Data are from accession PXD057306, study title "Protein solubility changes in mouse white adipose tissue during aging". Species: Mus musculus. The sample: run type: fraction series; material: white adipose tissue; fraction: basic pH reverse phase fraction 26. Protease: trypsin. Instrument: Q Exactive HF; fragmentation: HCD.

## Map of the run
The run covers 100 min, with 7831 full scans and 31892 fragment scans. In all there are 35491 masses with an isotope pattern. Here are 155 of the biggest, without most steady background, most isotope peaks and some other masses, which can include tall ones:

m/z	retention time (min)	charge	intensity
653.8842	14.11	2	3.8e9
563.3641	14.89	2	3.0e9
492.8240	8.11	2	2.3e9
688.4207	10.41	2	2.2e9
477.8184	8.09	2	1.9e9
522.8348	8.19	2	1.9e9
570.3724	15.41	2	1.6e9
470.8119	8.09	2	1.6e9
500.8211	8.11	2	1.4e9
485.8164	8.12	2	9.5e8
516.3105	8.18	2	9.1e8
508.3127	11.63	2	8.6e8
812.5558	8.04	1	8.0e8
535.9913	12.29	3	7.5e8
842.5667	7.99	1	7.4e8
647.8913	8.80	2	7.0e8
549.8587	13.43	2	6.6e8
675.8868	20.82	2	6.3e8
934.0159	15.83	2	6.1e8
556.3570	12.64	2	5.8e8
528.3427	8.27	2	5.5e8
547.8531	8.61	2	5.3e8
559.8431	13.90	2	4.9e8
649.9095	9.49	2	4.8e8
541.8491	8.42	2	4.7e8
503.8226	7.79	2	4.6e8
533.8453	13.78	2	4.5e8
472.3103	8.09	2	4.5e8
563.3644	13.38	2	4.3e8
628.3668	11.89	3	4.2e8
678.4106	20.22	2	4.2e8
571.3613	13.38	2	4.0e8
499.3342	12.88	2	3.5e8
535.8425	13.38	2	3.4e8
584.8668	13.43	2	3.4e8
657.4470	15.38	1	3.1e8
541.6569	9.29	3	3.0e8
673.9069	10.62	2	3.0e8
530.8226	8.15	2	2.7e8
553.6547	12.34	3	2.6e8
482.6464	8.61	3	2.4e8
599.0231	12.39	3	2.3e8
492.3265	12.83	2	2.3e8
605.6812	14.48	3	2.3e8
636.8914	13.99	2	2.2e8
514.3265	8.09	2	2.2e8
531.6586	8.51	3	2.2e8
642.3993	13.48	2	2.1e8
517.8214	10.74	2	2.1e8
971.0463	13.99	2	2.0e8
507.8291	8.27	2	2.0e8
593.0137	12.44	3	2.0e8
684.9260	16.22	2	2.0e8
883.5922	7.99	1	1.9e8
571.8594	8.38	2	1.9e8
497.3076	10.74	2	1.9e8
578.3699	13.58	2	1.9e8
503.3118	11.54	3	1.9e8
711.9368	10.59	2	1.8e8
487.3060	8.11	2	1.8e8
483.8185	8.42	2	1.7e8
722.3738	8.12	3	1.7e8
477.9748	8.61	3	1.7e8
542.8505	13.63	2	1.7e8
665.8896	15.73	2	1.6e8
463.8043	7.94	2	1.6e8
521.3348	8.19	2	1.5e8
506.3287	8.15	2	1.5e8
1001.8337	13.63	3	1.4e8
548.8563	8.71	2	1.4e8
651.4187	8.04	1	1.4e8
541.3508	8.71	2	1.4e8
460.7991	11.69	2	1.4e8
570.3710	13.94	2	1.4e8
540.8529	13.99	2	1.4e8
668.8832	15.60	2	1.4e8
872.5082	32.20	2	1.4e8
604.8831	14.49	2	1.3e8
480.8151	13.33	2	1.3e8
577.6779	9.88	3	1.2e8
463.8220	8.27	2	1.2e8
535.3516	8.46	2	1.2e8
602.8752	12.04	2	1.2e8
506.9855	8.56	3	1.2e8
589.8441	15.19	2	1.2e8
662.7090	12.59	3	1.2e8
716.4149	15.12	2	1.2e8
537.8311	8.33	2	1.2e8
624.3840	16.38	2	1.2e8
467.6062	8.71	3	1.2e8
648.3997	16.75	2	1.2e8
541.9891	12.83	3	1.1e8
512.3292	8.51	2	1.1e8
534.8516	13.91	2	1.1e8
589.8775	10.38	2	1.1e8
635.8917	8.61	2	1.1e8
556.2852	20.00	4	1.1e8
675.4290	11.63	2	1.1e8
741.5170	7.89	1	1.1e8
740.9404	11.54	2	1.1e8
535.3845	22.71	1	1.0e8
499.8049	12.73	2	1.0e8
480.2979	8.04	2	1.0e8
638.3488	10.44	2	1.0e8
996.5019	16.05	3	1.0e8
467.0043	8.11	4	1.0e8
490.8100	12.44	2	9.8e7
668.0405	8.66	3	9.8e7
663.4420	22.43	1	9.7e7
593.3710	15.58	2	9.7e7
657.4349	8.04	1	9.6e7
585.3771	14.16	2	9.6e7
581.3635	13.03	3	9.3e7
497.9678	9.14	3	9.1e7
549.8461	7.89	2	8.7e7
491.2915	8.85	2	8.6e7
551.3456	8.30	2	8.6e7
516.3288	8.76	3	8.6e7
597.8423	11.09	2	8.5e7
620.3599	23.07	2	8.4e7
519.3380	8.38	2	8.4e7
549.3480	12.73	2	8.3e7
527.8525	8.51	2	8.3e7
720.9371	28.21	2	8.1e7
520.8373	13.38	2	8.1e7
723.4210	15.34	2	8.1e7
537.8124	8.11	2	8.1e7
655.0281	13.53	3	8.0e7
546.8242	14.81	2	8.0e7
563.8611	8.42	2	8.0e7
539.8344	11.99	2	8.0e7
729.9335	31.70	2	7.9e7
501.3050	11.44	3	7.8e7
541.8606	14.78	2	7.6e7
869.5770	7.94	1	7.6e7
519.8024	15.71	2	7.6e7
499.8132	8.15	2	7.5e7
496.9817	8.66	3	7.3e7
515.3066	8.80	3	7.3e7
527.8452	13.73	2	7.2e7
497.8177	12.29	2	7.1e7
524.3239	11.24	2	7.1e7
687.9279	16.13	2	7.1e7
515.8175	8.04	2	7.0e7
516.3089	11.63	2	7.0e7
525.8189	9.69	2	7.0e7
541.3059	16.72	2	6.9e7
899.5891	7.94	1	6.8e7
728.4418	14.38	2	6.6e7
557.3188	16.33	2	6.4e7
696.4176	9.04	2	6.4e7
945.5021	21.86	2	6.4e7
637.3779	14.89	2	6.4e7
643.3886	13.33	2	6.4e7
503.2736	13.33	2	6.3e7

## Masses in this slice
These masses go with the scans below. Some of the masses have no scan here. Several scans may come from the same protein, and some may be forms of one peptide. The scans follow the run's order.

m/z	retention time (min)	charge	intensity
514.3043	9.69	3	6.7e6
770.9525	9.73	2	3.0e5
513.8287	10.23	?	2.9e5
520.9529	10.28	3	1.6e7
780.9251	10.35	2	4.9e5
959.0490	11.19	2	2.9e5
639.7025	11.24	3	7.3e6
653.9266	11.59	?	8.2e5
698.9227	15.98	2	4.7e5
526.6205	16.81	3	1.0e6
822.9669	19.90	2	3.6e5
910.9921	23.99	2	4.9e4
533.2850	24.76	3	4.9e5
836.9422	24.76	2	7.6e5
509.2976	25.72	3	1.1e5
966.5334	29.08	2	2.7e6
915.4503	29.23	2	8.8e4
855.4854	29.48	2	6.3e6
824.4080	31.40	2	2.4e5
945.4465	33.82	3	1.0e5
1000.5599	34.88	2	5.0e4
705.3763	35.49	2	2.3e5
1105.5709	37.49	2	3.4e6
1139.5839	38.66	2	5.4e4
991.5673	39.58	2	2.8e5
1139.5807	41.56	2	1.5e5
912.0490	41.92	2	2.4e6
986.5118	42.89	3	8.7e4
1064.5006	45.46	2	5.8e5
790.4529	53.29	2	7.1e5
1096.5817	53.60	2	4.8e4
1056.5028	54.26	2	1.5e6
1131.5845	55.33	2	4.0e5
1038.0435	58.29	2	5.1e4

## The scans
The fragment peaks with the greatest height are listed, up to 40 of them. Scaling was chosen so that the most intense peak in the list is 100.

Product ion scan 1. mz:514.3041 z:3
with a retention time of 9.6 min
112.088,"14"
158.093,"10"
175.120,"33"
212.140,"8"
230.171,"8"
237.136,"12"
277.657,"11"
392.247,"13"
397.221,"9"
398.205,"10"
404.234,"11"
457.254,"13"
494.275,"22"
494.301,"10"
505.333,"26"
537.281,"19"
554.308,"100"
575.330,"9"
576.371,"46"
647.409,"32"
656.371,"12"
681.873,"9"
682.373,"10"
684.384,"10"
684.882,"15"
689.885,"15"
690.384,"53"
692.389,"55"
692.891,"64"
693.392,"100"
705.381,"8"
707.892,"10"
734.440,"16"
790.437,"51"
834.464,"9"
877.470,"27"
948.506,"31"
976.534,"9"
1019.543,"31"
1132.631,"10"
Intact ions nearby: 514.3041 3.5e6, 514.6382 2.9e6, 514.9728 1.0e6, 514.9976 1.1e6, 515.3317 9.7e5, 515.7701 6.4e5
Match: (+304.21)-SLAASPRPPQGR
P(correct): 99%
Alternative assignments: none in contention
Protein: Dolichol-phosphate mannosyltransferase subunit 1 (Dpm1, O70152)
Fragment assignments: R-17 immonium at 112.088; y1-17 at 158.093; y1 at 175.120; y5(2+) at 277.657; b1 at 392.247; y7(2+) at 404.234; y4 at 457.254; b7(2+) at 494.301; b2 at 505.333; y5-17 at 537.281; y5 at 554.308; y11(2+) at 575.330; b3 at 576.371; b4 at 647.409; b5 at 734.440; y7-17 at 790.437; y8-17 at 877.470; y9-17 at 948.506; y10-17 at 1019.543; y11-17 at 1132.631

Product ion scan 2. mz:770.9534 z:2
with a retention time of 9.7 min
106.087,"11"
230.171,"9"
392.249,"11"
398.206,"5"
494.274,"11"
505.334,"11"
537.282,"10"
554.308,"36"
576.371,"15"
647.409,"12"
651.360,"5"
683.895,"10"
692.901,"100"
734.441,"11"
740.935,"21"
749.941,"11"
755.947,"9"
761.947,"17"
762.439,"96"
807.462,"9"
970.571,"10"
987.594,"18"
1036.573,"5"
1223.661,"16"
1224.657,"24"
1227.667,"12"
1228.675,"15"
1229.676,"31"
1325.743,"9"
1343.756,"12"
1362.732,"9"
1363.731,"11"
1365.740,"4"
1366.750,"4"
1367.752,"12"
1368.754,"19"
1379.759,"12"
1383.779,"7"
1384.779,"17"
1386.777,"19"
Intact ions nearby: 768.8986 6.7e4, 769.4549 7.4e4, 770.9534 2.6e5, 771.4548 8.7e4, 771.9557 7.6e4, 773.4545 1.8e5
Same neutral mass as scan 1, in a different charge state and at about the same time. The peaks in common include that scan's b1, b2, b3, b4, b5 and y5.
Match: (+304.21)-SLAASPRPPQGR
P(correct): 99%
Alternative assignments: none in contention
Protein: Dolichol-phosphate mannosyltransferase subunit 1 (Dpm1, O70152)
Fragment assignments: b1 at 392.249; b2 at 505.334; y5-17 at 537.282; y5 at 554.308; b3 at 576.371; b4 at 647.409; b11(2+) at 683.895; b5 at 734.441; p-18(2+) at 761.947; p-17(2+) at 762.439; y7 at 807.462; b7-17 at 970.571; b7 at 987.594; y10 at 1036.573

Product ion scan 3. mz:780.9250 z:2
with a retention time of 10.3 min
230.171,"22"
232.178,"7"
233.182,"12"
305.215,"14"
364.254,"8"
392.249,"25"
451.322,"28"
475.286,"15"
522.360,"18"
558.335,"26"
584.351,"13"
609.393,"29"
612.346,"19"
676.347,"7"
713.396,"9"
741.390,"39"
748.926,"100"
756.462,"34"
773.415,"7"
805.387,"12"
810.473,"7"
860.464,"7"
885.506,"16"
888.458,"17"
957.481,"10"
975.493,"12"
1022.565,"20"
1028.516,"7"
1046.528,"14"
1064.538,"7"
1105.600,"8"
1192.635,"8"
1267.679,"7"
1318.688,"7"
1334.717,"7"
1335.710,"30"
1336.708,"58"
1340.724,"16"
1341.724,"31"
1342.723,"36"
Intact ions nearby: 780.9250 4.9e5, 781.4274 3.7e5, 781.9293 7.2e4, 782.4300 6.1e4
Match: (+304.21)-SM(+15.99)HEFSAK(+304.21)
P(correct): 99%
Alternative assignments: none in contention
Protein: Phospholipid hydroperoxide glutathione peroxidase GPX4 (Gpx4, O70325)
Fragment assignments: intact tag at 305.215; a1 at 364.254; b1 at 392.249; y1 at 451.322; b2-64 at 475.286; y2 at 522.360; y3 at 609.393; b3-64 at 612.346; b3 at 676.347; b4-64 at 741.390; p-64(2+) at 748.926; y4 at 756.462; b4 at 805.387; y5 at 885.506; b5-64 at 888.458; b6-64 at 975.493; y6 at 1022.565; b7-64 at 1046.528; y7-64 at 1105.600

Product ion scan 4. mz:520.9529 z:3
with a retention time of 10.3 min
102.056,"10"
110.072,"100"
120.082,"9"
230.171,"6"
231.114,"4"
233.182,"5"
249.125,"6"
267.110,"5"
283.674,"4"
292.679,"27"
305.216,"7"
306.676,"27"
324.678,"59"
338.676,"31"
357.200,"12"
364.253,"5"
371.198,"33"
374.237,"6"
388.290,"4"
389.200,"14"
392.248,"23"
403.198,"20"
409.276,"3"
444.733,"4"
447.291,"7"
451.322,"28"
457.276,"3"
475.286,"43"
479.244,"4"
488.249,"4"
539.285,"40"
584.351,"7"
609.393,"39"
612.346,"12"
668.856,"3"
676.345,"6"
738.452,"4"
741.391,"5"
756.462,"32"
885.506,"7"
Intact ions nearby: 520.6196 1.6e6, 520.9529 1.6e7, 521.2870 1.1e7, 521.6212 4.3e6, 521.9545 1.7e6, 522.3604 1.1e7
Same neutral mass as scan 3, at another charge and at about the same time. The peaks in common include that scan's b1, b3, y1, y3, y4 and y5.
Match: (+304.21)-SM(+15.99)HEFSAK(+304.21)
P(correct): 99%
Alternative assignments: none in contention
Protein: Phospholipid hydroperoxide glutathione peroxidase GPX4 (Gpx4, O70325)
Fragment assignments: E immonium at 102.056; H immonium at 110.072; F immonium at 120.082; internal HE at 267.110; intact tag at 305.216; b3(2+) at 338.676; a1 at 364.253; b1 at 392.248; b4(2+) at 403.198; y1 at 451.322; b2-64 at 475.286; b2 at 539.285; y3 at 609.393; b3-64 at 612.346; b3 at 676.345; y4-18 at 738.452; b4-64 at 741.391; y4 at 756.462; y5 at 885.506

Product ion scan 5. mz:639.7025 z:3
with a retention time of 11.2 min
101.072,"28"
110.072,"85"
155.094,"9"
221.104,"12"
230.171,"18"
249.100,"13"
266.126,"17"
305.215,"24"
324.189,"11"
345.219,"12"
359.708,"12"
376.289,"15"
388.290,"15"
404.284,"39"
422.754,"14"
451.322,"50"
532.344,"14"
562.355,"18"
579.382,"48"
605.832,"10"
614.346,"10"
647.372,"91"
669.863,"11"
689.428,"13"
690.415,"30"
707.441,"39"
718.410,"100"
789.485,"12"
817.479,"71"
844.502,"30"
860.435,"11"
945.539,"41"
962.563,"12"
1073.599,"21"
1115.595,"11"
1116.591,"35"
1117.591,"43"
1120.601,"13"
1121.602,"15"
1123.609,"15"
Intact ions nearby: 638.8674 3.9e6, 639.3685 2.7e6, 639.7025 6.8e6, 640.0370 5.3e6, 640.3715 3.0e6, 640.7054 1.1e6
Match: (+304.21)-VQDAVQQHQQK(+304.21)
P(correct): 99%
Alternative assignments: none in contention
Protein: ATPase family AAA domain-containing protein 3A (Atad3a, Q925I1)
Fragment assignments: Q immonium at 101.072; H immonium at 110.072; internal QH at 266.126; intact tag at 305.215; a1 at 376.289; b1 at 404.284; y4(2+) at 422.754; y1 at 451.322; b2 at 532.344; y2-17 at 562.355; y2 at 579.382; b8(2+) at 605.832; b3 at 647.372; b9(2+) at 669.863; y3-18 at 689.428; y3-17 at 690.415; y3 at 707.441; b4 at 718.410; a5 at 789.485; b5 at 817.479; y4 at 844.502; b6 at 945.539; b7 at 1073.599

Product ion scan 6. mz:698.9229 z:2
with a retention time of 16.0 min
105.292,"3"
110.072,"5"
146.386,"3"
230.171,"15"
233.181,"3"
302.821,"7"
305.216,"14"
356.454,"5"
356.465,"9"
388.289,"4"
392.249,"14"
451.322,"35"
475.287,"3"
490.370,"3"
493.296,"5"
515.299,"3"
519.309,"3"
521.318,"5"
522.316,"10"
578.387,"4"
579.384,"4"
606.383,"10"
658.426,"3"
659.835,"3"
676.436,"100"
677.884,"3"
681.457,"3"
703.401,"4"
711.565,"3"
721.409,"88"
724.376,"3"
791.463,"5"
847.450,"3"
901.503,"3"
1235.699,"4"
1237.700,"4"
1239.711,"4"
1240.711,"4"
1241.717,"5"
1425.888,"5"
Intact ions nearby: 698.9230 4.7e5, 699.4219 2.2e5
Match: (+304.21)-STLDPQK(+304.21)
P(correct): 99%
Alternative assignments: none in contention
Protein: Protein FAM91A1 (Fam91a1, Q3UVG3)
Fragment assignments: intact tag at 305.216; b1 at 392.249; y1 at 451.322; b2-18 at 475.287; b2 at 493.296; a3 at 578.387; y2 at 579.384; b3 at 606.383; y3-18 at 658.426; y3 at 676.436; b4-18 at 703.401; b4 at 721.409; y4 at 791.463

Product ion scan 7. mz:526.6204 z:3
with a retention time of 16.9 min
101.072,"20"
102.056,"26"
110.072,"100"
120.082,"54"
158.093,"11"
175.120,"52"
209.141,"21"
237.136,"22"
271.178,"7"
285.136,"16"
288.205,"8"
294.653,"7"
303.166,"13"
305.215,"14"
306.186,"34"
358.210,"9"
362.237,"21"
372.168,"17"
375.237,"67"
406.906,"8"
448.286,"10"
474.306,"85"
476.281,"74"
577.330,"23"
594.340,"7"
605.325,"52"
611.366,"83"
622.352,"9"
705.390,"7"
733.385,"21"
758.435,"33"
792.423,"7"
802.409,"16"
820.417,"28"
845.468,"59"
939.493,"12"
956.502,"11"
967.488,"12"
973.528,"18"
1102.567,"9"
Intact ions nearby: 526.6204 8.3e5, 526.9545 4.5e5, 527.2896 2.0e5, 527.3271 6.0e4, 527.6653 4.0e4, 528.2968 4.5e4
Match: (+304.21)-GNEQSFHVSLR
P(correct): 99%
Alternative assignments: none in contention
Protein: H-2 class I histocompatibility antigen, Q10 alpha chain (H2-Q10, P01898)
Fragment assignments: Q immonium at 101.072; E immonium at 102.056; H immonium at 110.072; F immonium at 120.082; y1-17 at 158.093; y1 at 175.120; internal HV-28 at 209.141; internal HV at 237.136; y2-17 at 271.178; internal FH at 285.136; y2 at 288.205; intact tag at 305.215; y5(2+) at 306.186; y3-17 at 358.210; b1 at 362.237; internal SFH at 372.168; y3 at 375.237; a2 at 448.286; y4 at 474.306; b2 at 476.281; a3 at 577.330; y5-17 at 594.340; b3 at 605.325; y5 at 611.366; a4 at 705.390; b4 at 733.385; y6 at 758.435; a5 at 792.423; b5-18 at 802.409; b5 at 820.417; y7 at 845.468; a6 at 939.493; y8-17 at 956.502; b6 at 967.488; y8 at 973.528; y9 at 1102.567

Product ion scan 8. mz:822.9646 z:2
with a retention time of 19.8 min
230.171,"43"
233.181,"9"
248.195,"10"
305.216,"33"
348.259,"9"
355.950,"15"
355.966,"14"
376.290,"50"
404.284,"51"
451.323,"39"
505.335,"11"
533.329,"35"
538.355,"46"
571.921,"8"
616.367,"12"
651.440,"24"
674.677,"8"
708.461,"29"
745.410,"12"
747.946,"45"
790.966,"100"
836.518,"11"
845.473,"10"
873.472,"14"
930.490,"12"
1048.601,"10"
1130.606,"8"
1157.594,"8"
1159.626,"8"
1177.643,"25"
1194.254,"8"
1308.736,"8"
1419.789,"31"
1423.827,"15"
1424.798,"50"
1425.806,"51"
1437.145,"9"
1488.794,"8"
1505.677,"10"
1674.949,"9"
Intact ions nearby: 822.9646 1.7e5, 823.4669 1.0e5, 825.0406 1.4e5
Match: (+304.21)-VEM(+15.99)EQGLSK(+304.21)
P(correct): 99%
Alternative assignments: none in contention
Protein: Hexokinase-2 (Hk2, O08528)
Fragment assignments: intact tag at 305.216; a1 at 376.290; b1 at 404.284; y1 at 451.323; a2 at 505.335; b2 at 533.329; y2 at 538.355; b3-64 at 616.367; y3 at 651.440; y4 at 708.461; b4-64 at 745.410; p-64(2+) at 790.966; y5 at 836.518; b5-64 at 873.472; b6-64 at 930.490; y7-64 at 1048.601; b8-64 at 1130.606; y8-64 at 1177.643

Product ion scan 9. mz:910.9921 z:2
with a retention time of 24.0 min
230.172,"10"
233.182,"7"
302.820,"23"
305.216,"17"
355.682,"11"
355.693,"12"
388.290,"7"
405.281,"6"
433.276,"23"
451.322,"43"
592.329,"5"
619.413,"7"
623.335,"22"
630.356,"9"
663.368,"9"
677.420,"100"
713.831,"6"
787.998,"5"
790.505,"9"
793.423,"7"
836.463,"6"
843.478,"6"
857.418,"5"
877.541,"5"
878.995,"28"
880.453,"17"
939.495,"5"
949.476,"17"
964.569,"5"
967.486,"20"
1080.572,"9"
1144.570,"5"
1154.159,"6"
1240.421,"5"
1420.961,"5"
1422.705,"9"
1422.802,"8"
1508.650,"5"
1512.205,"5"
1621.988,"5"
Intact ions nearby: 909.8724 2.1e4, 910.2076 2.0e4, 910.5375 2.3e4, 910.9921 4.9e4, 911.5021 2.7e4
Match: (+304.21)-QM(+15.99)NYSSLPEK(+304.21)
P(correct): 99%
Alternative assignments: none in contention
Protein: Ras-related protein Rap-2c (Rap2c, Q8BU31)
Fragment assignments: intact tag at 305.216; a1 at 405.281; b1 at 433.276; y1 at 451.322; b3-64 at 630.356; y3 at 677.420; y4 at 790.505; b4-64 at 793.423; b4 at 857.418; y5 at 877.541; p-64(2+) at 878.995; b5-64 at 880.453; y6 at 964.569; b6-64 at 967.486; b7-64 at 1080.572; b7 at 1144.570

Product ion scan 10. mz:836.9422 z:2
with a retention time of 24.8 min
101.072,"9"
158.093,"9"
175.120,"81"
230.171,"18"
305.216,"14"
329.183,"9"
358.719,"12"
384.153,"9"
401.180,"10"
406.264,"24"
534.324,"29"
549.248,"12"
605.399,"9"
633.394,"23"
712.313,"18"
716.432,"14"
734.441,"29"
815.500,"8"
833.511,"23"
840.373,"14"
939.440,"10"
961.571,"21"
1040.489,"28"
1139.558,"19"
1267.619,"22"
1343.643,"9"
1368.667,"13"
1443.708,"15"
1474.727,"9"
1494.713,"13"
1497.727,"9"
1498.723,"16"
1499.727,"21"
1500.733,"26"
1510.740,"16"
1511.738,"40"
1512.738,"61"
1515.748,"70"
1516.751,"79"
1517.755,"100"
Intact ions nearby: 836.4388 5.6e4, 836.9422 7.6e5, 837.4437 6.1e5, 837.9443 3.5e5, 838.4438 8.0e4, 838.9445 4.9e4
Match: (+304.21)-TQVTVQYMQDR
P(correct): 99%
Alternative assignments: none in contention
Protein: S-adenosylmethionine synthase isoform type-2 (Mat2a, Q3THS6)
Fragment assignments: Q immonium at 101.072; y1-17 at 158.093; y1 at 175.120; intact tag at 305.216; internal QVT at 329.183; y3-17 at 401.180; b1 at 406.264; b2 at 534.324; y4 at 549.248; a3 at 605.399; b3 at 633.394; y5 at 712.313; b4-18 at 716.432; b4 at 734.441; b5-18 at 815.500; b5 at 833.511; y6 at 840.373; y7 at 939.440; b6 at 961.571; y8 at 1040.489; y9 at 1139.558; y10 at 1267.619

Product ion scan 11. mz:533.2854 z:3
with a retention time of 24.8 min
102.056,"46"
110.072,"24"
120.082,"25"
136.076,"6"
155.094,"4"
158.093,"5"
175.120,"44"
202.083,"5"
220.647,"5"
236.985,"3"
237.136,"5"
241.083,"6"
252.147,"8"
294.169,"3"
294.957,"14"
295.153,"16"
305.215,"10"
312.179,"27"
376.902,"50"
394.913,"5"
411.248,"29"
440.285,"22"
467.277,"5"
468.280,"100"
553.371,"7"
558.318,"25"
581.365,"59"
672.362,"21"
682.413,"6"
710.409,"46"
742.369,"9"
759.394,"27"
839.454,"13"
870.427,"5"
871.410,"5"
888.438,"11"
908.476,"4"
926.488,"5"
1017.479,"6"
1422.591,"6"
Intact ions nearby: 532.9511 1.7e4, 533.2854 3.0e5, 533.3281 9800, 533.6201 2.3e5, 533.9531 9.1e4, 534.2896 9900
Match: (+304.21)-YLEESNFVHR
P(correct): 99%
Alternative assignments: none in contention
Protein: Tyrosine-protein kinase SYK (Syk, P48025)
Fragment assignments: E immonium at 102.056; H immonium at 110.072; F immonium at 120.082; Y immonium at 136.076; y1-17 at 158.093; y1 at 175.120; internal SN at 202.083; internal VH at 237.136; y2-18 at 294.169; y2-17 at 295.153; intact tag at 305.215; y2 at 312.179; y3 at 411.248; a1 at 440.285; b1 at 468.280; a2 at 553.371; y4 at 558.318; b2 at 581.365; y5 at 672.362; a3 at 682.413; b3 at 710.409; y6-17 at 742.369; y6 at 759.394; b4 at 839.454; y7-18 at 870.427; y7-17 at 871.410; y7 at 888.438; b5-18 at 908.476; b5 at 926.488; y8 at 1017.479

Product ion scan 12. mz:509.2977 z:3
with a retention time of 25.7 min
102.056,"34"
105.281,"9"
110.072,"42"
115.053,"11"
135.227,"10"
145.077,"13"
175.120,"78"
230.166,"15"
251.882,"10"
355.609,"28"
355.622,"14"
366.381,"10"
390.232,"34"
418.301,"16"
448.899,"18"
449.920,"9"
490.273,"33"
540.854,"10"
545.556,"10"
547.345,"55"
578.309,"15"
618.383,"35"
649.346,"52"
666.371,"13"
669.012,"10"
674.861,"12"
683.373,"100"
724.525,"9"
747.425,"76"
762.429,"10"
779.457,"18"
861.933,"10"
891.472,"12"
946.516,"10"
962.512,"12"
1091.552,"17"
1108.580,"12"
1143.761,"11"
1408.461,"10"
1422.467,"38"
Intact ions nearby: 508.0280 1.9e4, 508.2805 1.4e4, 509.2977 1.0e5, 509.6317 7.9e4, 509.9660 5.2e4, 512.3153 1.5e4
Match: (+304.21)-LEAEIATYRR
P(correct): 99%
Alternative assignments: none in contention
Protein: Keratin, type I cytoskeletal 18 (Krt18, P05784) (or a close relative)
Fragment assignments: E immonium at 102.056; y1 at 175.120; y6(2+) at 390.232; b1 at 418.301; y8(2+) at 490.273; b2 at 547.345; y4-17 at 578.309; b3 at 618.383; y5-17 at 649.346; y5 at 666.371; b4 at 747.425; y6-17 at 762.429; y6 at 779.457; y7-17 at 891.472; y8-17 at 962.512; y9-17 at 1091.552; y9 at 1108.580

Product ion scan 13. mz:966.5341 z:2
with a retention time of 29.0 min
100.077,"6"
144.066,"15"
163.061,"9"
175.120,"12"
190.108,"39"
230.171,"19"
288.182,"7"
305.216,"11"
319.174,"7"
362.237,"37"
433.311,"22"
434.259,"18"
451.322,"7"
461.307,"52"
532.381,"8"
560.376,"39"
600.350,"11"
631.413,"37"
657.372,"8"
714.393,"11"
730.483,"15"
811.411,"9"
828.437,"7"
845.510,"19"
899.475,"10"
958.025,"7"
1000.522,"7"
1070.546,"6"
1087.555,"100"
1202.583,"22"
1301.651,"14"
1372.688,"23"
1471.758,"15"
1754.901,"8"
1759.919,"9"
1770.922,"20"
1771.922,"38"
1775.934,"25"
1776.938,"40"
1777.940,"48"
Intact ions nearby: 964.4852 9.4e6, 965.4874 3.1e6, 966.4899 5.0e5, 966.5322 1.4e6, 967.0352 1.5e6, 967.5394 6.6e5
Match: (+304.21)-GVVAVDSTANGGPALGSR
P(correct): 99%
Alternative assignments: none in contention
Protein: Amino acid transporter (Slc1a5, Q3UFR4)
Fragment assignments: y1 at 175.120; intact tag at 305.216; y3 at 319.174; b1 at 362.237; a2 at 433.311; b2 at 461.307; a3 at 532.381; b3 at 560.376; y6 at 600.350; b4 at 631.413; y7 at 657.372; y8 at 714.393; b5 at 730.483; y9-17 at 811.411; y9 at 828.437; b6 at 845.510; y10 at 899.475; p-17(2+) at 958.025; y11 at 1000.522; y12 at 1087.555; y13 at 1202.583; y14 at 1301.651; y15 at 1372.688; y16 at 1471.758

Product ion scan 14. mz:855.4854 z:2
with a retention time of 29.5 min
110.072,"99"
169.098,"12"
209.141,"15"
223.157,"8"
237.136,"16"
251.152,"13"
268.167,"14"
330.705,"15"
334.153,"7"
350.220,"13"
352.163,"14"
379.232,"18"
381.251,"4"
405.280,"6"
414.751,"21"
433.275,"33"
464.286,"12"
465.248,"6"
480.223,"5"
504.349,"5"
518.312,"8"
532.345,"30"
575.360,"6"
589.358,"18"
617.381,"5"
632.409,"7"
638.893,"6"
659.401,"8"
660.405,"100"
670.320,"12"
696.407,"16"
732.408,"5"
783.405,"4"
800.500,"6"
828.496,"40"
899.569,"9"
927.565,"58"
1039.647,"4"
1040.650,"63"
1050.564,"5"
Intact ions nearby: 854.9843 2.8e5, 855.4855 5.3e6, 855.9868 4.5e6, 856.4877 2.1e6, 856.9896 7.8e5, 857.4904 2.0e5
Match: (+304.21)-QVQPAVLHVDQTA
P(correct): 99%
Alternative assignments: none in contention
Protein: Caveolae-associated protein 2 (Cavin2, Q63918)
Fragment assignments: H immonium at 110.072; internal PA at 169.098; internal HV-28 at 209.141; internal LH-28 at 223.157; internal HV at 237.136; internal LH at 251.152; internal PAV at 268.167; internal VLH at 350.220; internal HVD at 352.163; internal PAVL at 381.251; a1 at 405.280; b1 at 433.275; internal LHVD at 465.248; internal HVDQ at 480.223; a2 at 504.349; internal PAVLH at 518.312; b2 at 532.345; b8(2+) at 589.358; internal PAVLHV at 617.381; a3 at 632.409; b9(2+) at 638.893; b3 at 660.405; y6 at 670.320; b10(2+) at 696.407; y7 at 783.405; a5 at 800.500; b5 at 828.496; a6 at 899.569; b6 at 927.565; b7 at 1040.650; y10 at 1050.564

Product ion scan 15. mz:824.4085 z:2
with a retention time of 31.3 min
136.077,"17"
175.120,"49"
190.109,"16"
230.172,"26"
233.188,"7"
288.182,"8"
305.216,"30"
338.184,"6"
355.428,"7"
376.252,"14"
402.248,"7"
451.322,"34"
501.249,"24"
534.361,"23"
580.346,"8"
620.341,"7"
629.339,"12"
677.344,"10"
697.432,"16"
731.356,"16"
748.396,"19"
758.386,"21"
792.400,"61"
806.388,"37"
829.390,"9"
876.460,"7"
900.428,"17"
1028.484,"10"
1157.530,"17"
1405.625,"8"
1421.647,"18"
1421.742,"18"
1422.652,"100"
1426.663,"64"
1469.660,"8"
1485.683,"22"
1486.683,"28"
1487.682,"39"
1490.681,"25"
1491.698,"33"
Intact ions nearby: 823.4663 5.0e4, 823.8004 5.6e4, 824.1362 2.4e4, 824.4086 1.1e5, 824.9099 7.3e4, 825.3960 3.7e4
Match: (+304.21)-WEQAGAAEYYR
P(correct): 90%
Alternative assignments: none in contention
Protein: H-2 class I histocompatibility antigen, Q10 alpha chain (H2-Q10, P01898) (or a close relative)
Fragment assignments: Y immonium at 136.077; y1 at 175.120; intact tag at 305.216; y2 at 338.184; y3 at 501.249; b2 at 620.341; b3 at 748.396; y7 at 829.390; b5 at 876.460; y8 at 900.428; y9 at 1028.484; y10 at 1157.530

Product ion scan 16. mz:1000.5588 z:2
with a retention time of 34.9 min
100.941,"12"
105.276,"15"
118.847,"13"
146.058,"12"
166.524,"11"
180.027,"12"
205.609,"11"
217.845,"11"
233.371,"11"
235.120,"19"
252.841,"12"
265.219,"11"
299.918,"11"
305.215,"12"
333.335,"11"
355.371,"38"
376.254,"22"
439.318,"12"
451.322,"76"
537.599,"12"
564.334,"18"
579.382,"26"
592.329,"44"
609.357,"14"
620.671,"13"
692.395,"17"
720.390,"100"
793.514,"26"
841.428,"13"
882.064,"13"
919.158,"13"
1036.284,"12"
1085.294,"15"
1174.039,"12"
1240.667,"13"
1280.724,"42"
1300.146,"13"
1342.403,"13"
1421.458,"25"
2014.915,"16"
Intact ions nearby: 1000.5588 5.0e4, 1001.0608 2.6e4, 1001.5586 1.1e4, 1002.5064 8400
Match: (+304.21)-ASEQPAGFDTLQK(+304.21)
P(correct): 99%
Alternative assignments: none in contention
Protein: Phosphatidylinositol-3,5-bisphosphate 3-phosphatase MTMR3 (Mtmr3, Q8K296)
Fragment assignments: intact tag at 305.215; b1 at 376.254; y1 at 451.322; a3 at 564.334; y2 at 579.382; b3 at 592.329; a4 at 692.395; b4 at 720.390; y4 at 793.514; y9 at 1280.724

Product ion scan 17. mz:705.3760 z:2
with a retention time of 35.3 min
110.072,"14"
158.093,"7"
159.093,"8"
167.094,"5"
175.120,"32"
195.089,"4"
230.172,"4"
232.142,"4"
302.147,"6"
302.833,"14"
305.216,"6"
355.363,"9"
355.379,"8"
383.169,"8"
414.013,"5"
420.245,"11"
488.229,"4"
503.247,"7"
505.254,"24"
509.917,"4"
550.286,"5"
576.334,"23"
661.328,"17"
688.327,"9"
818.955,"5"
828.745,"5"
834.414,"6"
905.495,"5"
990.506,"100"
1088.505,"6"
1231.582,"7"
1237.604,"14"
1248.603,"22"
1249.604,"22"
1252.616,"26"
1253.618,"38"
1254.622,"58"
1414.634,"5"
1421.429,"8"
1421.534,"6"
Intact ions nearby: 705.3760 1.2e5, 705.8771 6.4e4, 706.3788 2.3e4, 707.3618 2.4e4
Match: (+304.21)-DGVLSEWSGR
P(correct): 99%
Alternative assignments: none in contention
Protein: Protein FAM91A1 (Fam91a1, Q3UVG3)
Fragment assignments: y1-17 at 158.093; W immonium at 159.093; y1 at 175.120; y2 at 232.142; y3-17 at 302.147; intact tag at 305.216; b1 at 420.245; y4-17 at 488.229; y4 at 505.254; b3 at 576.334; y7 at 834.414; b6 at 905.495; y9 at 990.506

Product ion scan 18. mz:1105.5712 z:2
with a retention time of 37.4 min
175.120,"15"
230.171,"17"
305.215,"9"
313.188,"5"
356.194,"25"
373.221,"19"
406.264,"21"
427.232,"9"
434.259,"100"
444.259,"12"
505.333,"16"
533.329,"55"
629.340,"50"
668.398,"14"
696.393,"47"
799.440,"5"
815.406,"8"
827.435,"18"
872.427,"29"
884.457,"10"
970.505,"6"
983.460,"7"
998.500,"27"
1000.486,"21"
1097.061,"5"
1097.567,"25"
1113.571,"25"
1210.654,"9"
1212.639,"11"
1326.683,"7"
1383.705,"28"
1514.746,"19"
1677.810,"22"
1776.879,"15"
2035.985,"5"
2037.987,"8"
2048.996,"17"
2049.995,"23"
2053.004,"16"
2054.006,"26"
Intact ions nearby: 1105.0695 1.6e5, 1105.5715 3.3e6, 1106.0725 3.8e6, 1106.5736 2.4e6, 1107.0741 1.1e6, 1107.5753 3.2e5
Match: (+304.21)-EVYMGNVIQGGEGQAPTR
P(correct): 99%
Alternative assignments: none in contention
Protein: Acetyl-CoA acetyltransferase, mitochondrial (Acat1, Q8QZT1)
Fragment assignments: y1 at 175.120; intact tag at 305.215; y3-17 at 356.194; y3 at 373.221; a1 at 406.264; y4-17 at 427.232; b1 at 434.259; y4 at 444.259; a2 at 505.333; b2 at 533.329; y6 at 629.340; a3 at 668.398; b3 at 696.393; a4 at 799.440; y8 at 815.406; b4 at 827.435; y9 at 872.427; b5 at 884.457; a6 at 970.505; y10-17 at 983.460; b6 at 998.500; y10 at 1000.486; p-17(2+) at 1097.061; b7 at 1097.567; y11 at 1113.571; b8 at 1210.654; y12 at 1212.639; y13 at 1326.683; y14 at 1383.705; y15 at 1514.746; y16 at 1677.810; y17 at 1776.879

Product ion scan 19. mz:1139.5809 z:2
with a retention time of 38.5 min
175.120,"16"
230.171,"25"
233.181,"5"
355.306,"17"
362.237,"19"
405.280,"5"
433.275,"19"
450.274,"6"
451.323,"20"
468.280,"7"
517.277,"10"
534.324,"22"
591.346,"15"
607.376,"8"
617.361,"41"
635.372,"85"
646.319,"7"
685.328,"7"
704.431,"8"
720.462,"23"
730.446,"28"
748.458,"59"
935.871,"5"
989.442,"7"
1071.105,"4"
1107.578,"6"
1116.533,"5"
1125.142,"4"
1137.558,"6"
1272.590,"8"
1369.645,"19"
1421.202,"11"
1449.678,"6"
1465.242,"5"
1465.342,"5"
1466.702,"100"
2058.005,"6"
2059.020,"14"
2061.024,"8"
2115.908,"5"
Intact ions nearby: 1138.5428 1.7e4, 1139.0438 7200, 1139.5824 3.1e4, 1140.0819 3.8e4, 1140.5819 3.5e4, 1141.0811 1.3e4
Match: (+304.21)-GATTLPPPSVM(+15.99)MEEVNER
P(correct): 50%
Alternative assignments: (+304.21)-GATTLPPPSVMM(+15.99)EEVNER [40%]
Protein: Flavin-containing monooxygenase 1 (Fmo1, P50285)
Fragment assignments, taking the likeliest candidate: y1 at 175.120; b1 at 362.237; a2 at 405.280; b2 at 433.275; y4 at 517.277; b3 at 534.324; a4 at 607.376; b4-18 at 617.361; b4 at 635.372; y5 at 646.319; a5 at 720.462; b5-18 at 730.446; b5 at 748.458; y8-64 at 989.442; p-64(2+) at 1107.578; y11-64 at 1272.590; y12-64 at 1369.645; y13-64 at 1466.702

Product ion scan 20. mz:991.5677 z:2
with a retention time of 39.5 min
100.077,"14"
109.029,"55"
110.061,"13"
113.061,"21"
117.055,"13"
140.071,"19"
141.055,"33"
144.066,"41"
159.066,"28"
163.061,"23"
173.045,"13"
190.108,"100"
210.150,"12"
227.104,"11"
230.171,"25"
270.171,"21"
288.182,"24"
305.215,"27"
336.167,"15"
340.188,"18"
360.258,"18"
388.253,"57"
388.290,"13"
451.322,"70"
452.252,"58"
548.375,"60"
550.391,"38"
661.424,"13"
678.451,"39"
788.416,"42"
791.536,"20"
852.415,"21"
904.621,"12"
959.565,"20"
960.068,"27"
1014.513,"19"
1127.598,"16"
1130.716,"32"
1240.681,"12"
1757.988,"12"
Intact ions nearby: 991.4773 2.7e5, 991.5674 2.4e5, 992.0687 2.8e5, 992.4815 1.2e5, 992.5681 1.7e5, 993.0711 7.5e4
Match: (+304.21)-M(+15.99)PSSEPELIQVK(+304.21)
P(correct): 99%
Alternative assignments: none in contention
Protein: Amino acid transporter (Slc1a5, Q3UFR4)
Fragment assignments: intact tag at 305.215; internal PEL at 340.188; y1 at 451.322; b1 at 452.252; y2 at 550.391; y3-17 at 661.424; y3 at 678.451; b5-64 at 788.416; y4 at 791.536; b5 at 852.415; y5 at 904.621; p-64(2+) at 959.565; p-64(2+) isotope at 960.068; b7-64 at 1014.513; b8-64 at 1127.598; y7 at 1130.716; b9-64 at 1240.681

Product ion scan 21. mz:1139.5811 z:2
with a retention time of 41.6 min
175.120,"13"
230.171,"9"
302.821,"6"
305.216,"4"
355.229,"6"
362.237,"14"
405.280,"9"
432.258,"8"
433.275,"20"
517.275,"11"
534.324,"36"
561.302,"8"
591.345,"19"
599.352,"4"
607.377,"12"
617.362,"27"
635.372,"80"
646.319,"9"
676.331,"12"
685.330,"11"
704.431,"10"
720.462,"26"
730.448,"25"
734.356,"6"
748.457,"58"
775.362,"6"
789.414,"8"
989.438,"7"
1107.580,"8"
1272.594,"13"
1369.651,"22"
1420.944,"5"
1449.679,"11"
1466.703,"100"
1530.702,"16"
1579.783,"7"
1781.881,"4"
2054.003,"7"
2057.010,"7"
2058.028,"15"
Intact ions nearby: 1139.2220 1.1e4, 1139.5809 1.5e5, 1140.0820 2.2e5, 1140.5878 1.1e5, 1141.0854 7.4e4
Match: (+304.21)-GATTLPPPSVM(+15.99)MEEVNER
P(correct): 60%
Alternative assignments: (+304.21)-GATTLPPPSVMM(+15.99)EEVNER [40%]
Protein: Flavin-containing monooxygenase 1 (Fmo1, P50285)
Fragment assignments, taking the likeliest candidate: y1 at 175.120; intact tag at 305.216; b1 at 362.237; a2 at 405.280; b2 at 433.275; y4 at 517.275; b3 at 534.324; a4 at 607.377; b4-18 at 617.362; b4 at 635.372; y5 at 646.319; a5 at 720.462; b5-18 at 730.448; b5 at 748.457; y6 at 775.362; y8-64 at 989.438; p-64(2+) at 1107.580; y11-64 at 1272.594; y12-64 at 1369.651; y13-64 at 1466.703; y13 at 1530.702; y14-64 at 1579.783; y16-64 at 1781.881

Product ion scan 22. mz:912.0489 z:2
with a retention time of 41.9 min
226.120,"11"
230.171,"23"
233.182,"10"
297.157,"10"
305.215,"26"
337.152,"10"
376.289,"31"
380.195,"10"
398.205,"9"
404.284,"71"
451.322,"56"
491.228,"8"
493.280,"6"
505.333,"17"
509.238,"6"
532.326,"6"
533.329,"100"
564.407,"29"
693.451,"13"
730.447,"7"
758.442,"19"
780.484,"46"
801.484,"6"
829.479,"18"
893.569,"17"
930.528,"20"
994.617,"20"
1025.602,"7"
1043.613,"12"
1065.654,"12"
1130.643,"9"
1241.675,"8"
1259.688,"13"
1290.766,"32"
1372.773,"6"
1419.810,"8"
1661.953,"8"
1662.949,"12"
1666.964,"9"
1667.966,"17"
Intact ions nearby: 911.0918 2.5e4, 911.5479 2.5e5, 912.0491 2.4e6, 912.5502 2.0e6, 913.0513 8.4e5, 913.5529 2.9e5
Match: (+304.21)-VEPQATISEIK(+304.21)
P(correct): 99%
Alternative assignments: none in contention
Protein: Very-long-chain enoyl-CoA reductase (Tecr, Q9CY27)
Fragment assignments: internal PQ at 226.120; internal PQA at 297.157; intact tag at 305.215; a1 at 376.289; internal PQAT at 398.205; b1 at 404.284; y1 at 451.322; a2 at 505.333; b2 at 533.329; y2 at 564.407; y3 at 693.451; a4 at 730.447; b4 at 758.442; y4 at 780.484; a5 at 801.484; b5 at 829.479; y5 at 893.569; b6 at 930.528; y6 at 994.617; b7-18 at 1025.602; b7 at 1043.613; y7 at 1065.654; b8 at 1130.643; b9-18 at 1241.675; b9 at 1259.688; y9 at 1290.766; b10 at 1372.773; y10 at 1419.810

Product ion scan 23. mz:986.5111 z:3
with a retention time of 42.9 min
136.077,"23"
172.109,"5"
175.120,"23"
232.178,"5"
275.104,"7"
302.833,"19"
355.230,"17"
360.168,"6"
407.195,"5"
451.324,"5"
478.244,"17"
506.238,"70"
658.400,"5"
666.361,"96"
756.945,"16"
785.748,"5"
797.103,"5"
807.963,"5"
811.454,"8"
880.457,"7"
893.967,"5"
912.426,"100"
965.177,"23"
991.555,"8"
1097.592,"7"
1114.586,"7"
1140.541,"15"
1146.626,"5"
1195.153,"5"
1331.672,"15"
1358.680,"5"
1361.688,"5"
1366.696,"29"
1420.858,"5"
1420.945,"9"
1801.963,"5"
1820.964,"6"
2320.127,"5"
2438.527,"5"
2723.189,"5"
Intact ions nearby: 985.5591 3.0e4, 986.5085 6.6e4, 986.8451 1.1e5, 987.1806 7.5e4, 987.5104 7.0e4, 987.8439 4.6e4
Match: (+42.01)-SYGRPPPDVEGM(+15.99)TSLK(+304.21)VDNLTYR
P(correct): 90%
Alternative assignments: none in contention
Protein: Serine/arginine-rich splicing factor 2 (Srsf2, Q62093)
Fragment assignments: Y immonium at 136.077; y1 at 175.120; b2-18 at 275.104; internal PPPD at 407.195; a4 at 478.244; b4 at 506.238; y5 at 666.361; y10(2+) at 756.945; y7 at 880.457; b8 at 912.426; p-64(3+) at 965.177; b10 at 1140.541

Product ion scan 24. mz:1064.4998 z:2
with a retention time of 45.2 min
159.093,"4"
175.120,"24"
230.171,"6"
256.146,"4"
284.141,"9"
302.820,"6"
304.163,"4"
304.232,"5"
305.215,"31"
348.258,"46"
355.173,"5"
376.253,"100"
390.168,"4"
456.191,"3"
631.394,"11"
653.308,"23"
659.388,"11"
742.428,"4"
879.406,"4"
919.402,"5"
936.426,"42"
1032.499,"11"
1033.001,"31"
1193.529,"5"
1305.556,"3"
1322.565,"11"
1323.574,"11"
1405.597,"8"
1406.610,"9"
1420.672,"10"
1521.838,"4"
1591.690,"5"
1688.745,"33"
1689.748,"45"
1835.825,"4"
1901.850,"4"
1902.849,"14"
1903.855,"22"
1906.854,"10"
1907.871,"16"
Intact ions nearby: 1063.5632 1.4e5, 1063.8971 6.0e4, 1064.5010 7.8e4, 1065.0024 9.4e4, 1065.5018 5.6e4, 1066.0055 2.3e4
Match: (+304.21)-APWM(+15.99)EQEGPEYWER
P(correct): 99%
Alternative assignments: none in contention
Protein: H-2 class I histocompatibility antigen, Q10 alpha chain (H2-Q10, P01898) (or a close relative)
Fragment assignments: W immonium at 159.093; y1 at 175.120; internal PW-28 at 256.146; internal PW at 284.141; y2 at 304.163; intact tag at 305.215; a1 at 348.258; b1 at 376.253; internal PEY at 390.168; a3 at 631.394; y4 at 653.308; b3 at 659.388; b4-64 at 742.428; y6 at 879.406; y7-17 at 919.402; y7 at 936.426; p-64(2+) at 1032.499; y9 at 1193.529; y10-17 at 1305.556; y10 at 1322.565; y10 isotope at 1323.574; y12-64 at 1591.690; y13-64 at 1688.745; y13-64 isotope at 1689.748

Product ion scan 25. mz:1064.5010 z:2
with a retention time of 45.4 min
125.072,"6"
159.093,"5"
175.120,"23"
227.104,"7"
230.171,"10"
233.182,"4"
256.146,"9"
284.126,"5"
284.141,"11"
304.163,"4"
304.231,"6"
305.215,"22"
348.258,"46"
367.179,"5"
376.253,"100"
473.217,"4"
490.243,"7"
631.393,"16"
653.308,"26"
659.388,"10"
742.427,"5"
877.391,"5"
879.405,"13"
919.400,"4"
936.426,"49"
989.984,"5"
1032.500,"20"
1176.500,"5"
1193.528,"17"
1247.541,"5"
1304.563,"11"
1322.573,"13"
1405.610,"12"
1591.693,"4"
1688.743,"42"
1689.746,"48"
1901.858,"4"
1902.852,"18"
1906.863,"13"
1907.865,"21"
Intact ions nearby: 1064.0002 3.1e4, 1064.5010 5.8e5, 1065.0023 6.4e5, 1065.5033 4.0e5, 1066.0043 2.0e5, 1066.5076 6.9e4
Same precursor as scan 24 and at about the same time. Recurring here: that scan's b3, y1, y2, y4, y6, y7, y9 and y10.
Match: (+304.21)-APWM(+15.99)EQEGPEYWER
P(correct): 99%
Alternative assignments: none in contention
Protein: H-2 class I histocompatibility antigen, Q10 alpha chain (H2-Q10, P01898) (or a close relative)
Fragment assignments: W immonium at 159.093; y1 at 175.120; internal PE at 227.104; internal PW-28 at 256.146; internal EGP at 284.126; internal PW at 284.141; y2 at 304.163; intact tag at 305.215; a1 at 348.258; b1 at 376.253; y3-17 at 473.217; y3 at 490.243; a3 at 631.393; y4 at 653.308; b3 at 659.388; b4-64 at 742.427; y6 at 879.405; y7-17 at 919.400; y7 at 936.426; p-64(2+) at 1032.500; y9-17 at 1176.500; y9 at 1193.528; y10-18 at 1304.563; y10 at 1322.573; y11-64 at 1405.610; y12-64 at 1591.693; y13-64 at 1688.743; y13-64 isotope at 1689.746

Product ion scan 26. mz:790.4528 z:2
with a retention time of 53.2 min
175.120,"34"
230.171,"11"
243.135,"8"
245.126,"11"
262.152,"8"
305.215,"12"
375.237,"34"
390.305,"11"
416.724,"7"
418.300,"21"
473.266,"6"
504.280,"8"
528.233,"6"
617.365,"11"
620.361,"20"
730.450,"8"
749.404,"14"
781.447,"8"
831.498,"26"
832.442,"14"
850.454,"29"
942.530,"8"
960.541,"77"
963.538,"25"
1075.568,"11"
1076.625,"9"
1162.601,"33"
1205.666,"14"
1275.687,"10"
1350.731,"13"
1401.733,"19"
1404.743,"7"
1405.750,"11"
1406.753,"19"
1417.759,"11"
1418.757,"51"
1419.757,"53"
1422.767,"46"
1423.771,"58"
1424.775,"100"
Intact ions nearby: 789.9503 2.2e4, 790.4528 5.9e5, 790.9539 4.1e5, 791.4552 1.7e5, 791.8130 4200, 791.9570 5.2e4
Match: (+304.21)-LSDETLLEISR
P(correct): 99%
Alternative assignments: none in contention
Protein: Hexokinase-2 (Hk2, O08528)
Fragment assignments: y1 at 175.120; internal LE at 243.135; y2-17 at 245.126; y2 at 262.152; intact tag at 305.215; y3 at 375.237; a1 at 390.305; b1 at 418.300; y4 at 504.280; y5 at 617.365; b3 at 620.361; y6 at 730.450; b4 at 749.404; p-18(2+) at 781.447; y7 at 831.498; b5-18 at 832.442; b5 at 850.454; y8-18 at 942.530; y8 at 960.541; b6 at 963.538; y9 at 1075.568; b7 at 1076.625; y10 at 1162.601; b8 at 1205.666

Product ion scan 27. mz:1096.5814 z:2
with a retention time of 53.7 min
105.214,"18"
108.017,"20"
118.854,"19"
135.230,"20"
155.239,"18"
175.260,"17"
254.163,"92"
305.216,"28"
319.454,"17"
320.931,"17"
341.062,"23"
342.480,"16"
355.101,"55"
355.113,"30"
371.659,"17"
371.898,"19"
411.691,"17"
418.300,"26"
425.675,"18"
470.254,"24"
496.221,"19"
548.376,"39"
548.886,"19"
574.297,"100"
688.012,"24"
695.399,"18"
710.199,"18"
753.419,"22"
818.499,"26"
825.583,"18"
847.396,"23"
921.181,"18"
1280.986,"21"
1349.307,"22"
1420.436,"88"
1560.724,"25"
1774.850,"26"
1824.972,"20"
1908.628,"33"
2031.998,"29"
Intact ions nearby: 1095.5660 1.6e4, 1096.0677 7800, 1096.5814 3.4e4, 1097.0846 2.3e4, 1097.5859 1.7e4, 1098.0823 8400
Match: (+304.21)-LTLGEVGLEEASDTGSGPR
P(correct): 90%
Alternative assignments: none in contention
Protein: Laminin subunit alpha-3 (Lama3, Q61789)
Fragment assignments: y2-18 at 254.163; intact tag at 305.216; b1 at 418.300; y6 at 574.297; b5 at 818.499; y9 at 847.396; y16 at 1560.724; y18 at 1774.850

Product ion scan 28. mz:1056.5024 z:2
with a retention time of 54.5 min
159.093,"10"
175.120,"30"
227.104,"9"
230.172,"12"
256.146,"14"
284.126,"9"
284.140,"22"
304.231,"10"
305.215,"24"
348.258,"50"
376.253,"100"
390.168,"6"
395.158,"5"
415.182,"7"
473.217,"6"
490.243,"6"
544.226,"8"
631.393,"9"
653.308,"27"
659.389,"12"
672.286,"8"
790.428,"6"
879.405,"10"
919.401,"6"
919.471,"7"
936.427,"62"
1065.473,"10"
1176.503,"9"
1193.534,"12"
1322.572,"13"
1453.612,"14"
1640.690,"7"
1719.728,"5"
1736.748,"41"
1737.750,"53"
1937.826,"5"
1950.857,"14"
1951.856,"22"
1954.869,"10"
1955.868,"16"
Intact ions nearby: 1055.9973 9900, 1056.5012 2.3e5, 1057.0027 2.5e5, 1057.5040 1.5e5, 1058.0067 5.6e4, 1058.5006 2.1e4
Against scan 24, this peptide measures about 15.99 Da lighter. Shared peaks include scan 24's b1, b3, y1, y4, y6, y7, y9 and y10.
Match: (+304.21)-APWMEQEGPEYWER
P(correct): 99%
Alternative assignments: none in contention
Protein: H-2 class I histocompatibility antigen, Q10 alpha chain (H2-Q10, P01898) (or a close relative)
Fragment assignments: W immonium at 159.093; y1 at 175.120; internal PE at 227.104; internal PW-28 at 256.146; internal EGP at 284.126; internal PW at 284.140; intact tag at 305.215; a1 at 348.258; b1 at 376.253; internal PEY at 390.168; internal PWM at 415.182; y3-17 at 473.217; y3 at 490.243; internal PWME at 544.226; a3 at 631.393; y4 at 653.308; b3 at 659.389; internal PWMEQ at 672.286; b4 at 790.428; y6 at 879.405; y7-17 at 919.401; b5 at 919.471; y7 at 936.427; y8 at 1065.473; y9-17 at 1176.503; y9 at 1193.534; y10 at 1322.572; y11 at 1453.612; y13-17 at 1719.728; y13 at 1736.748; y13 isotope at 1737.750

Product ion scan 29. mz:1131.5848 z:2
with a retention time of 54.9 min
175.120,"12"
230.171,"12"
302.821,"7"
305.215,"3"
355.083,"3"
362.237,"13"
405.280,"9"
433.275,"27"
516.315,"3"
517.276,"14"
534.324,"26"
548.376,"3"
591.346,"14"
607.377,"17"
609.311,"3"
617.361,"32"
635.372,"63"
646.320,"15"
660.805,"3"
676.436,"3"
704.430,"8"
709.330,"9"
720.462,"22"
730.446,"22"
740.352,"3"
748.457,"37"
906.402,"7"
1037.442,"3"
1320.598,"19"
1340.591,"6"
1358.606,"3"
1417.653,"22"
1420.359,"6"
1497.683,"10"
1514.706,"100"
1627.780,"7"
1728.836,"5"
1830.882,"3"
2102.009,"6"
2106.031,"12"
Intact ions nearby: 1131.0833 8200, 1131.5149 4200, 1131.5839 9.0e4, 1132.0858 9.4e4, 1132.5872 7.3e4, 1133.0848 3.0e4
Match: (+304.21)-GATTLPPPSVMMEEVNER
P(correct): 99%
Alternative assignments: none in contention
Protein: Flavin-containing monooxygenase 1 (Fmo1, P50285)
Fragment assignments: y1 at 175.120; intact tag at 305.215; b1 at 362.237; a2 at 405.280; b2 at 433.275; b3-18 at 516.315; y4 at 517.276; b3 at 534.324; a4 at 607.377; internal PPPSVM at 609.311; b4-18 at 617.361; b4 at 635.372; y5 at 646.320; y11(2+) at 660.805; y12(2+) at 709.330; a5 at 720.462; b5-18 at 730.446; b5 at 748.457; y7 at 906.402; y8 at 1037.442; y11 at 1320.598; y12 at 1417.653; y13-17 at 1497.683; y13 at 1514.706; y14 at 1627.780; y15 at 1728.836

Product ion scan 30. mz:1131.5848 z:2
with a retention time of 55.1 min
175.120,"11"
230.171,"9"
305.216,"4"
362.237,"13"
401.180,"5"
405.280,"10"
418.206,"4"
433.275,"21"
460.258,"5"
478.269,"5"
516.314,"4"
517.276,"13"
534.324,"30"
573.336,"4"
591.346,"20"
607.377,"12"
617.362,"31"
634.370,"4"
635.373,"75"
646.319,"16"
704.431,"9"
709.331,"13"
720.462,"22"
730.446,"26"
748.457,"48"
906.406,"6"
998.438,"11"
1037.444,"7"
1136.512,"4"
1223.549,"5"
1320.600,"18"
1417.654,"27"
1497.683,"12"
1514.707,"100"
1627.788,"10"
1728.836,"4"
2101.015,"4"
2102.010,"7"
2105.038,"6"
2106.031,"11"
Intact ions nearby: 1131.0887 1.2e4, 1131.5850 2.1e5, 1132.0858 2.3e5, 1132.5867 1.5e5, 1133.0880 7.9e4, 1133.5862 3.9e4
Same precursor as scan 29 and at about the same time. Recurring here: scan 29's y7, y8, y11, y12, y12(2+), y13, y14 and y15.
Match: (+304.21)-GATTLPPPSVMMEEVNER
P(correct): 99%
Alternative assignments: none in contention
Protein: Flavin-containing monooxygenase 1 (Fmo1, P50285)
Fragment assignments: y1 at 175.120; intact tag at 305.216; b1 at 362.237; y3-17 at 401.180; a2 at 405.280; y3 at 418.206; b2 at 433.275; internal PPPSV at 478.269; b3-18 at 516.314; y4 at 517.276; b3 at 534.324; a4 at 607.377; b4-18 at 617.362; b4 at 635.373; y5 at 646.319; y12(2+) at 709.331; a5 at 720.462; b5-18 at 730.446; b5 at 748.457; y7 at 906.406; y8 at 1037.444; y9 at 1136.512; y10 at 1223.549; y11 at 1320.600; y12 at 1417.654; y13-17 at 1497.683; y13 at 1514.707; y14 at 1627.788; y15 at 1728.836

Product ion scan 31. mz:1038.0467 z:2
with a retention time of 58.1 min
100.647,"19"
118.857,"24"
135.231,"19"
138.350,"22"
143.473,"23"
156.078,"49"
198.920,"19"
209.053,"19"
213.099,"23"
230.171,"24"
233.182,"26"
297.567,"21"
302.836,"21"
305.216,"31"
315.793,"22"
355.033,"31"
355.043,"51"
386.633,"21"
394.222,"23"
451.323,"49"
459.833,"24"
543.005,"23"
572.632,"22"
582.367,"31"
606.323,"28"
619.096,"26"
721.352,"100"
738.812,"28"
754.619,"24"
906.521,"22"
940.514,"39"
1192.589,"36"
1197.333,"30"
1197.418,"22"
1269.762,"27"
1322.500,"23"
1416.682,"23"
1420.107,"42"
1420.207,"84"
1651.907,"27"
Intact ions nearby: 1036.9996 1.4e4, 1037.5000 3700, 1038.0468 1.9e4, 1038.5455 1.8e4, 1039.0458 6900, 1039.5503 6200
Match: (+304.21)-WDDLTEAGVSDMK(+304.21)
P(correct): 98%
Alternative assignments: none in contention
Protein: Podocalyxin (Podxl, Q9R0M4)
Fragment assignments: intact tag at 305.216; y1 at 451.323; y2 at 582.367; b2 at 606.323; b3 at 721.352; y6 at 940.514; b8 at 1192.589

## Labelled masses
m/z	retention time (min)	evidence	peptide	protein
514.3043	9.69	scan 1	(+304.21)-SLAASPRPPQGR	Dpm1
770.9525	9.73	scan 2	(+304.21)-SLAASPRPPQGR	Dpm1
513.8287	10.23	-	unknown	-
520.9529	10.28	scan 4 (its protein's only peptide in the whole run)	(+304.21)-SM(+15.99)HEFSAK(+304.21)	Gpx4 (rests on one peptide)
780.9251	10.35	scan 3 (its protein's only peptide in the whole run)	(+304.21)-SM(+15.99)HEFSAK(+304.21)	Gpx4 (rests on one peptide)
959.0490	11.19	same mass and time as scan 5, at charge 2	(+304.21)-VQDAVQQHQQK(+304.21)	Atad3a
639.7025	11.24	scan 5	(+304.21)-VQDAVQQHQQK(+304.21)	Atad3a
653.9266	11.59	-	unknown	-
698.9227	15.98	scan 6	(+304.21)-STLDPQK(+304.21)	Fam91a1
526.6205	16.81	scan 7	(+304.21)-GNEQSFHVSLR	H2-Q10
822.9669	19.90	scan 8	(+304.21)-VEM(+15.99)EQGLSK(+304.21)	Hk2
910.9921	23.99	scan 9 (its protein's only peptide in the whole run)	(+304.21)-QM(+15.99)NYSSLPEK(+304.21)	Rap2c (rests on one peptide)
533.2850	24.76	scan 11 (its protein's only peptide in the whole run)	(+304.21)-YLEESNFVHR	Syk (rests on one peptide)
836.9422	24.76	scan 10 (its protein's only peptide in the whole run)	(+304.21)-TQVTVQYMQDR	Mat2a (rests on one peptide)
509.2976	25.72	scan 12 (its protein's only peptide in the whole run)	(+304.21)-LEAEIATYRR	Krt18 (or a close relative) (rests on one peptide)
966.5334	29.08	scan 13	(+304.21)-GVVAVDSTANGGPALGSR	Slc1a5
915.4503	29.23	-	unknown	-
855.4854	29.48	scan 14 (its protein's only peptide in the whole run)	(+304.21)-QVQPAVLHVDQTA	Cavin2 (rests on one peptide)
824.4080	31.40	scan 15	(+304.21)-WEQAGAAEYYR	H2-Q10 (or a close relative)
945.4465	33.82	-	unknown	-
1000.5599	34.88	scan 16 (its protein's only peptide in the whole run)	(+304.21)-ASEQPAGFDTLQK(+304.21)	Mtmr3 (rests on one peptide)
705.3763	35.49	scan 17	(+304.21)-DGVLSEWSGR	Fam91a1
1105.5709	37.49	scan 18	(+304.21)-EVYMGNVIQGGEGQAPTR	Acat1
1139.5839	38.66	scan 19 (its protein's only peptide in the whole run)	(+304.21)-GATTLPPPSVM(+15.99)MEEVNER (site uncertain)	Fmo1 (rests on one peptide)
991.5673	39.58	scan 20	(+304.21)-M(+15.99)PSSEPELIQVK(+304.21)	Slc1a5
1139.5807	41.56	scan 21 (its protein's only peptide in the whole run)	(+304.21)-GATTLPPPSVM(+15.99)MEEVNER (site uncertain)	Fmo1 (rests on one peptide)
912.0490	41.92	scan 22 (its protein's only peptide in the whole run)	(+304.21)-VEPQATISEIK(+304.21)	Tecr (rests on one peptide)
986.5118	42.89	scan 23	(+42.01)-SYGRPPPDVEGM(+15.99)TSLK(+304.21)VDNLTYR	Srsf2
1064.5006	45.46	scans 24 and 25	(+304.21)-APWM(+15.99)EQEGPEYWER	H2-Q10 (or a close relative)
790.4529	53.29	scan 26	(+304.21)-LSDETLLEISR	Hk2
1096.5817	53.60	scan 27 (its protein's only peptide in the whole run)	(+304.21)-LTLGEVGLEEASDTGSGPR	Lama3 (rests on one peptide)
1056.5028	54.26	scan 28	(+304.21)-APWMEQEGPEYWER	H2-Q10 (or a close relative)
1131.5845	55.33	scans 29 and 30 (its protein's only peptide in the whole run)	(+304.21)-GATTLPPPSVMMEEVNER	Fmo1 (rests on one peptide)
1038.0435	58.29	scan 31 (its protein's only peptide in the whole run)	(+304.21)-WDDLTEAGVSDMK(+304.21)	Podxl (rests on one peptide)

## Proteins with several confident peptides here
- Scans 6 and 17: 2 peptides of Protein FAM91A1 (Fam91a1, Q3UVG3). These scans cover residues 322-328 and 816-825 of its 837 residues.
- Scans 7, 15, 24, 25 and 28: 3 peptides of H-2 class I histocompatibility antigen, Q10 alpha chain (H2-Q10, P01898). These scans cover residues 73-86, 93-103 and 171-181 of its 325 residues. 2 of the peptides could also come from a close relative.
- Scans 8 and 26: 2 peptides of Hexokinase-2 (Hk2, O08528). These scans cover residues 31-41 and 493-501 of its 917 residues.
- Scans 13 and 20: 2 peptides of Amino acid transporter (Slc1a5, Q3UFR4). These scans cover residues 12-29 and 505-516 of its 555 residues.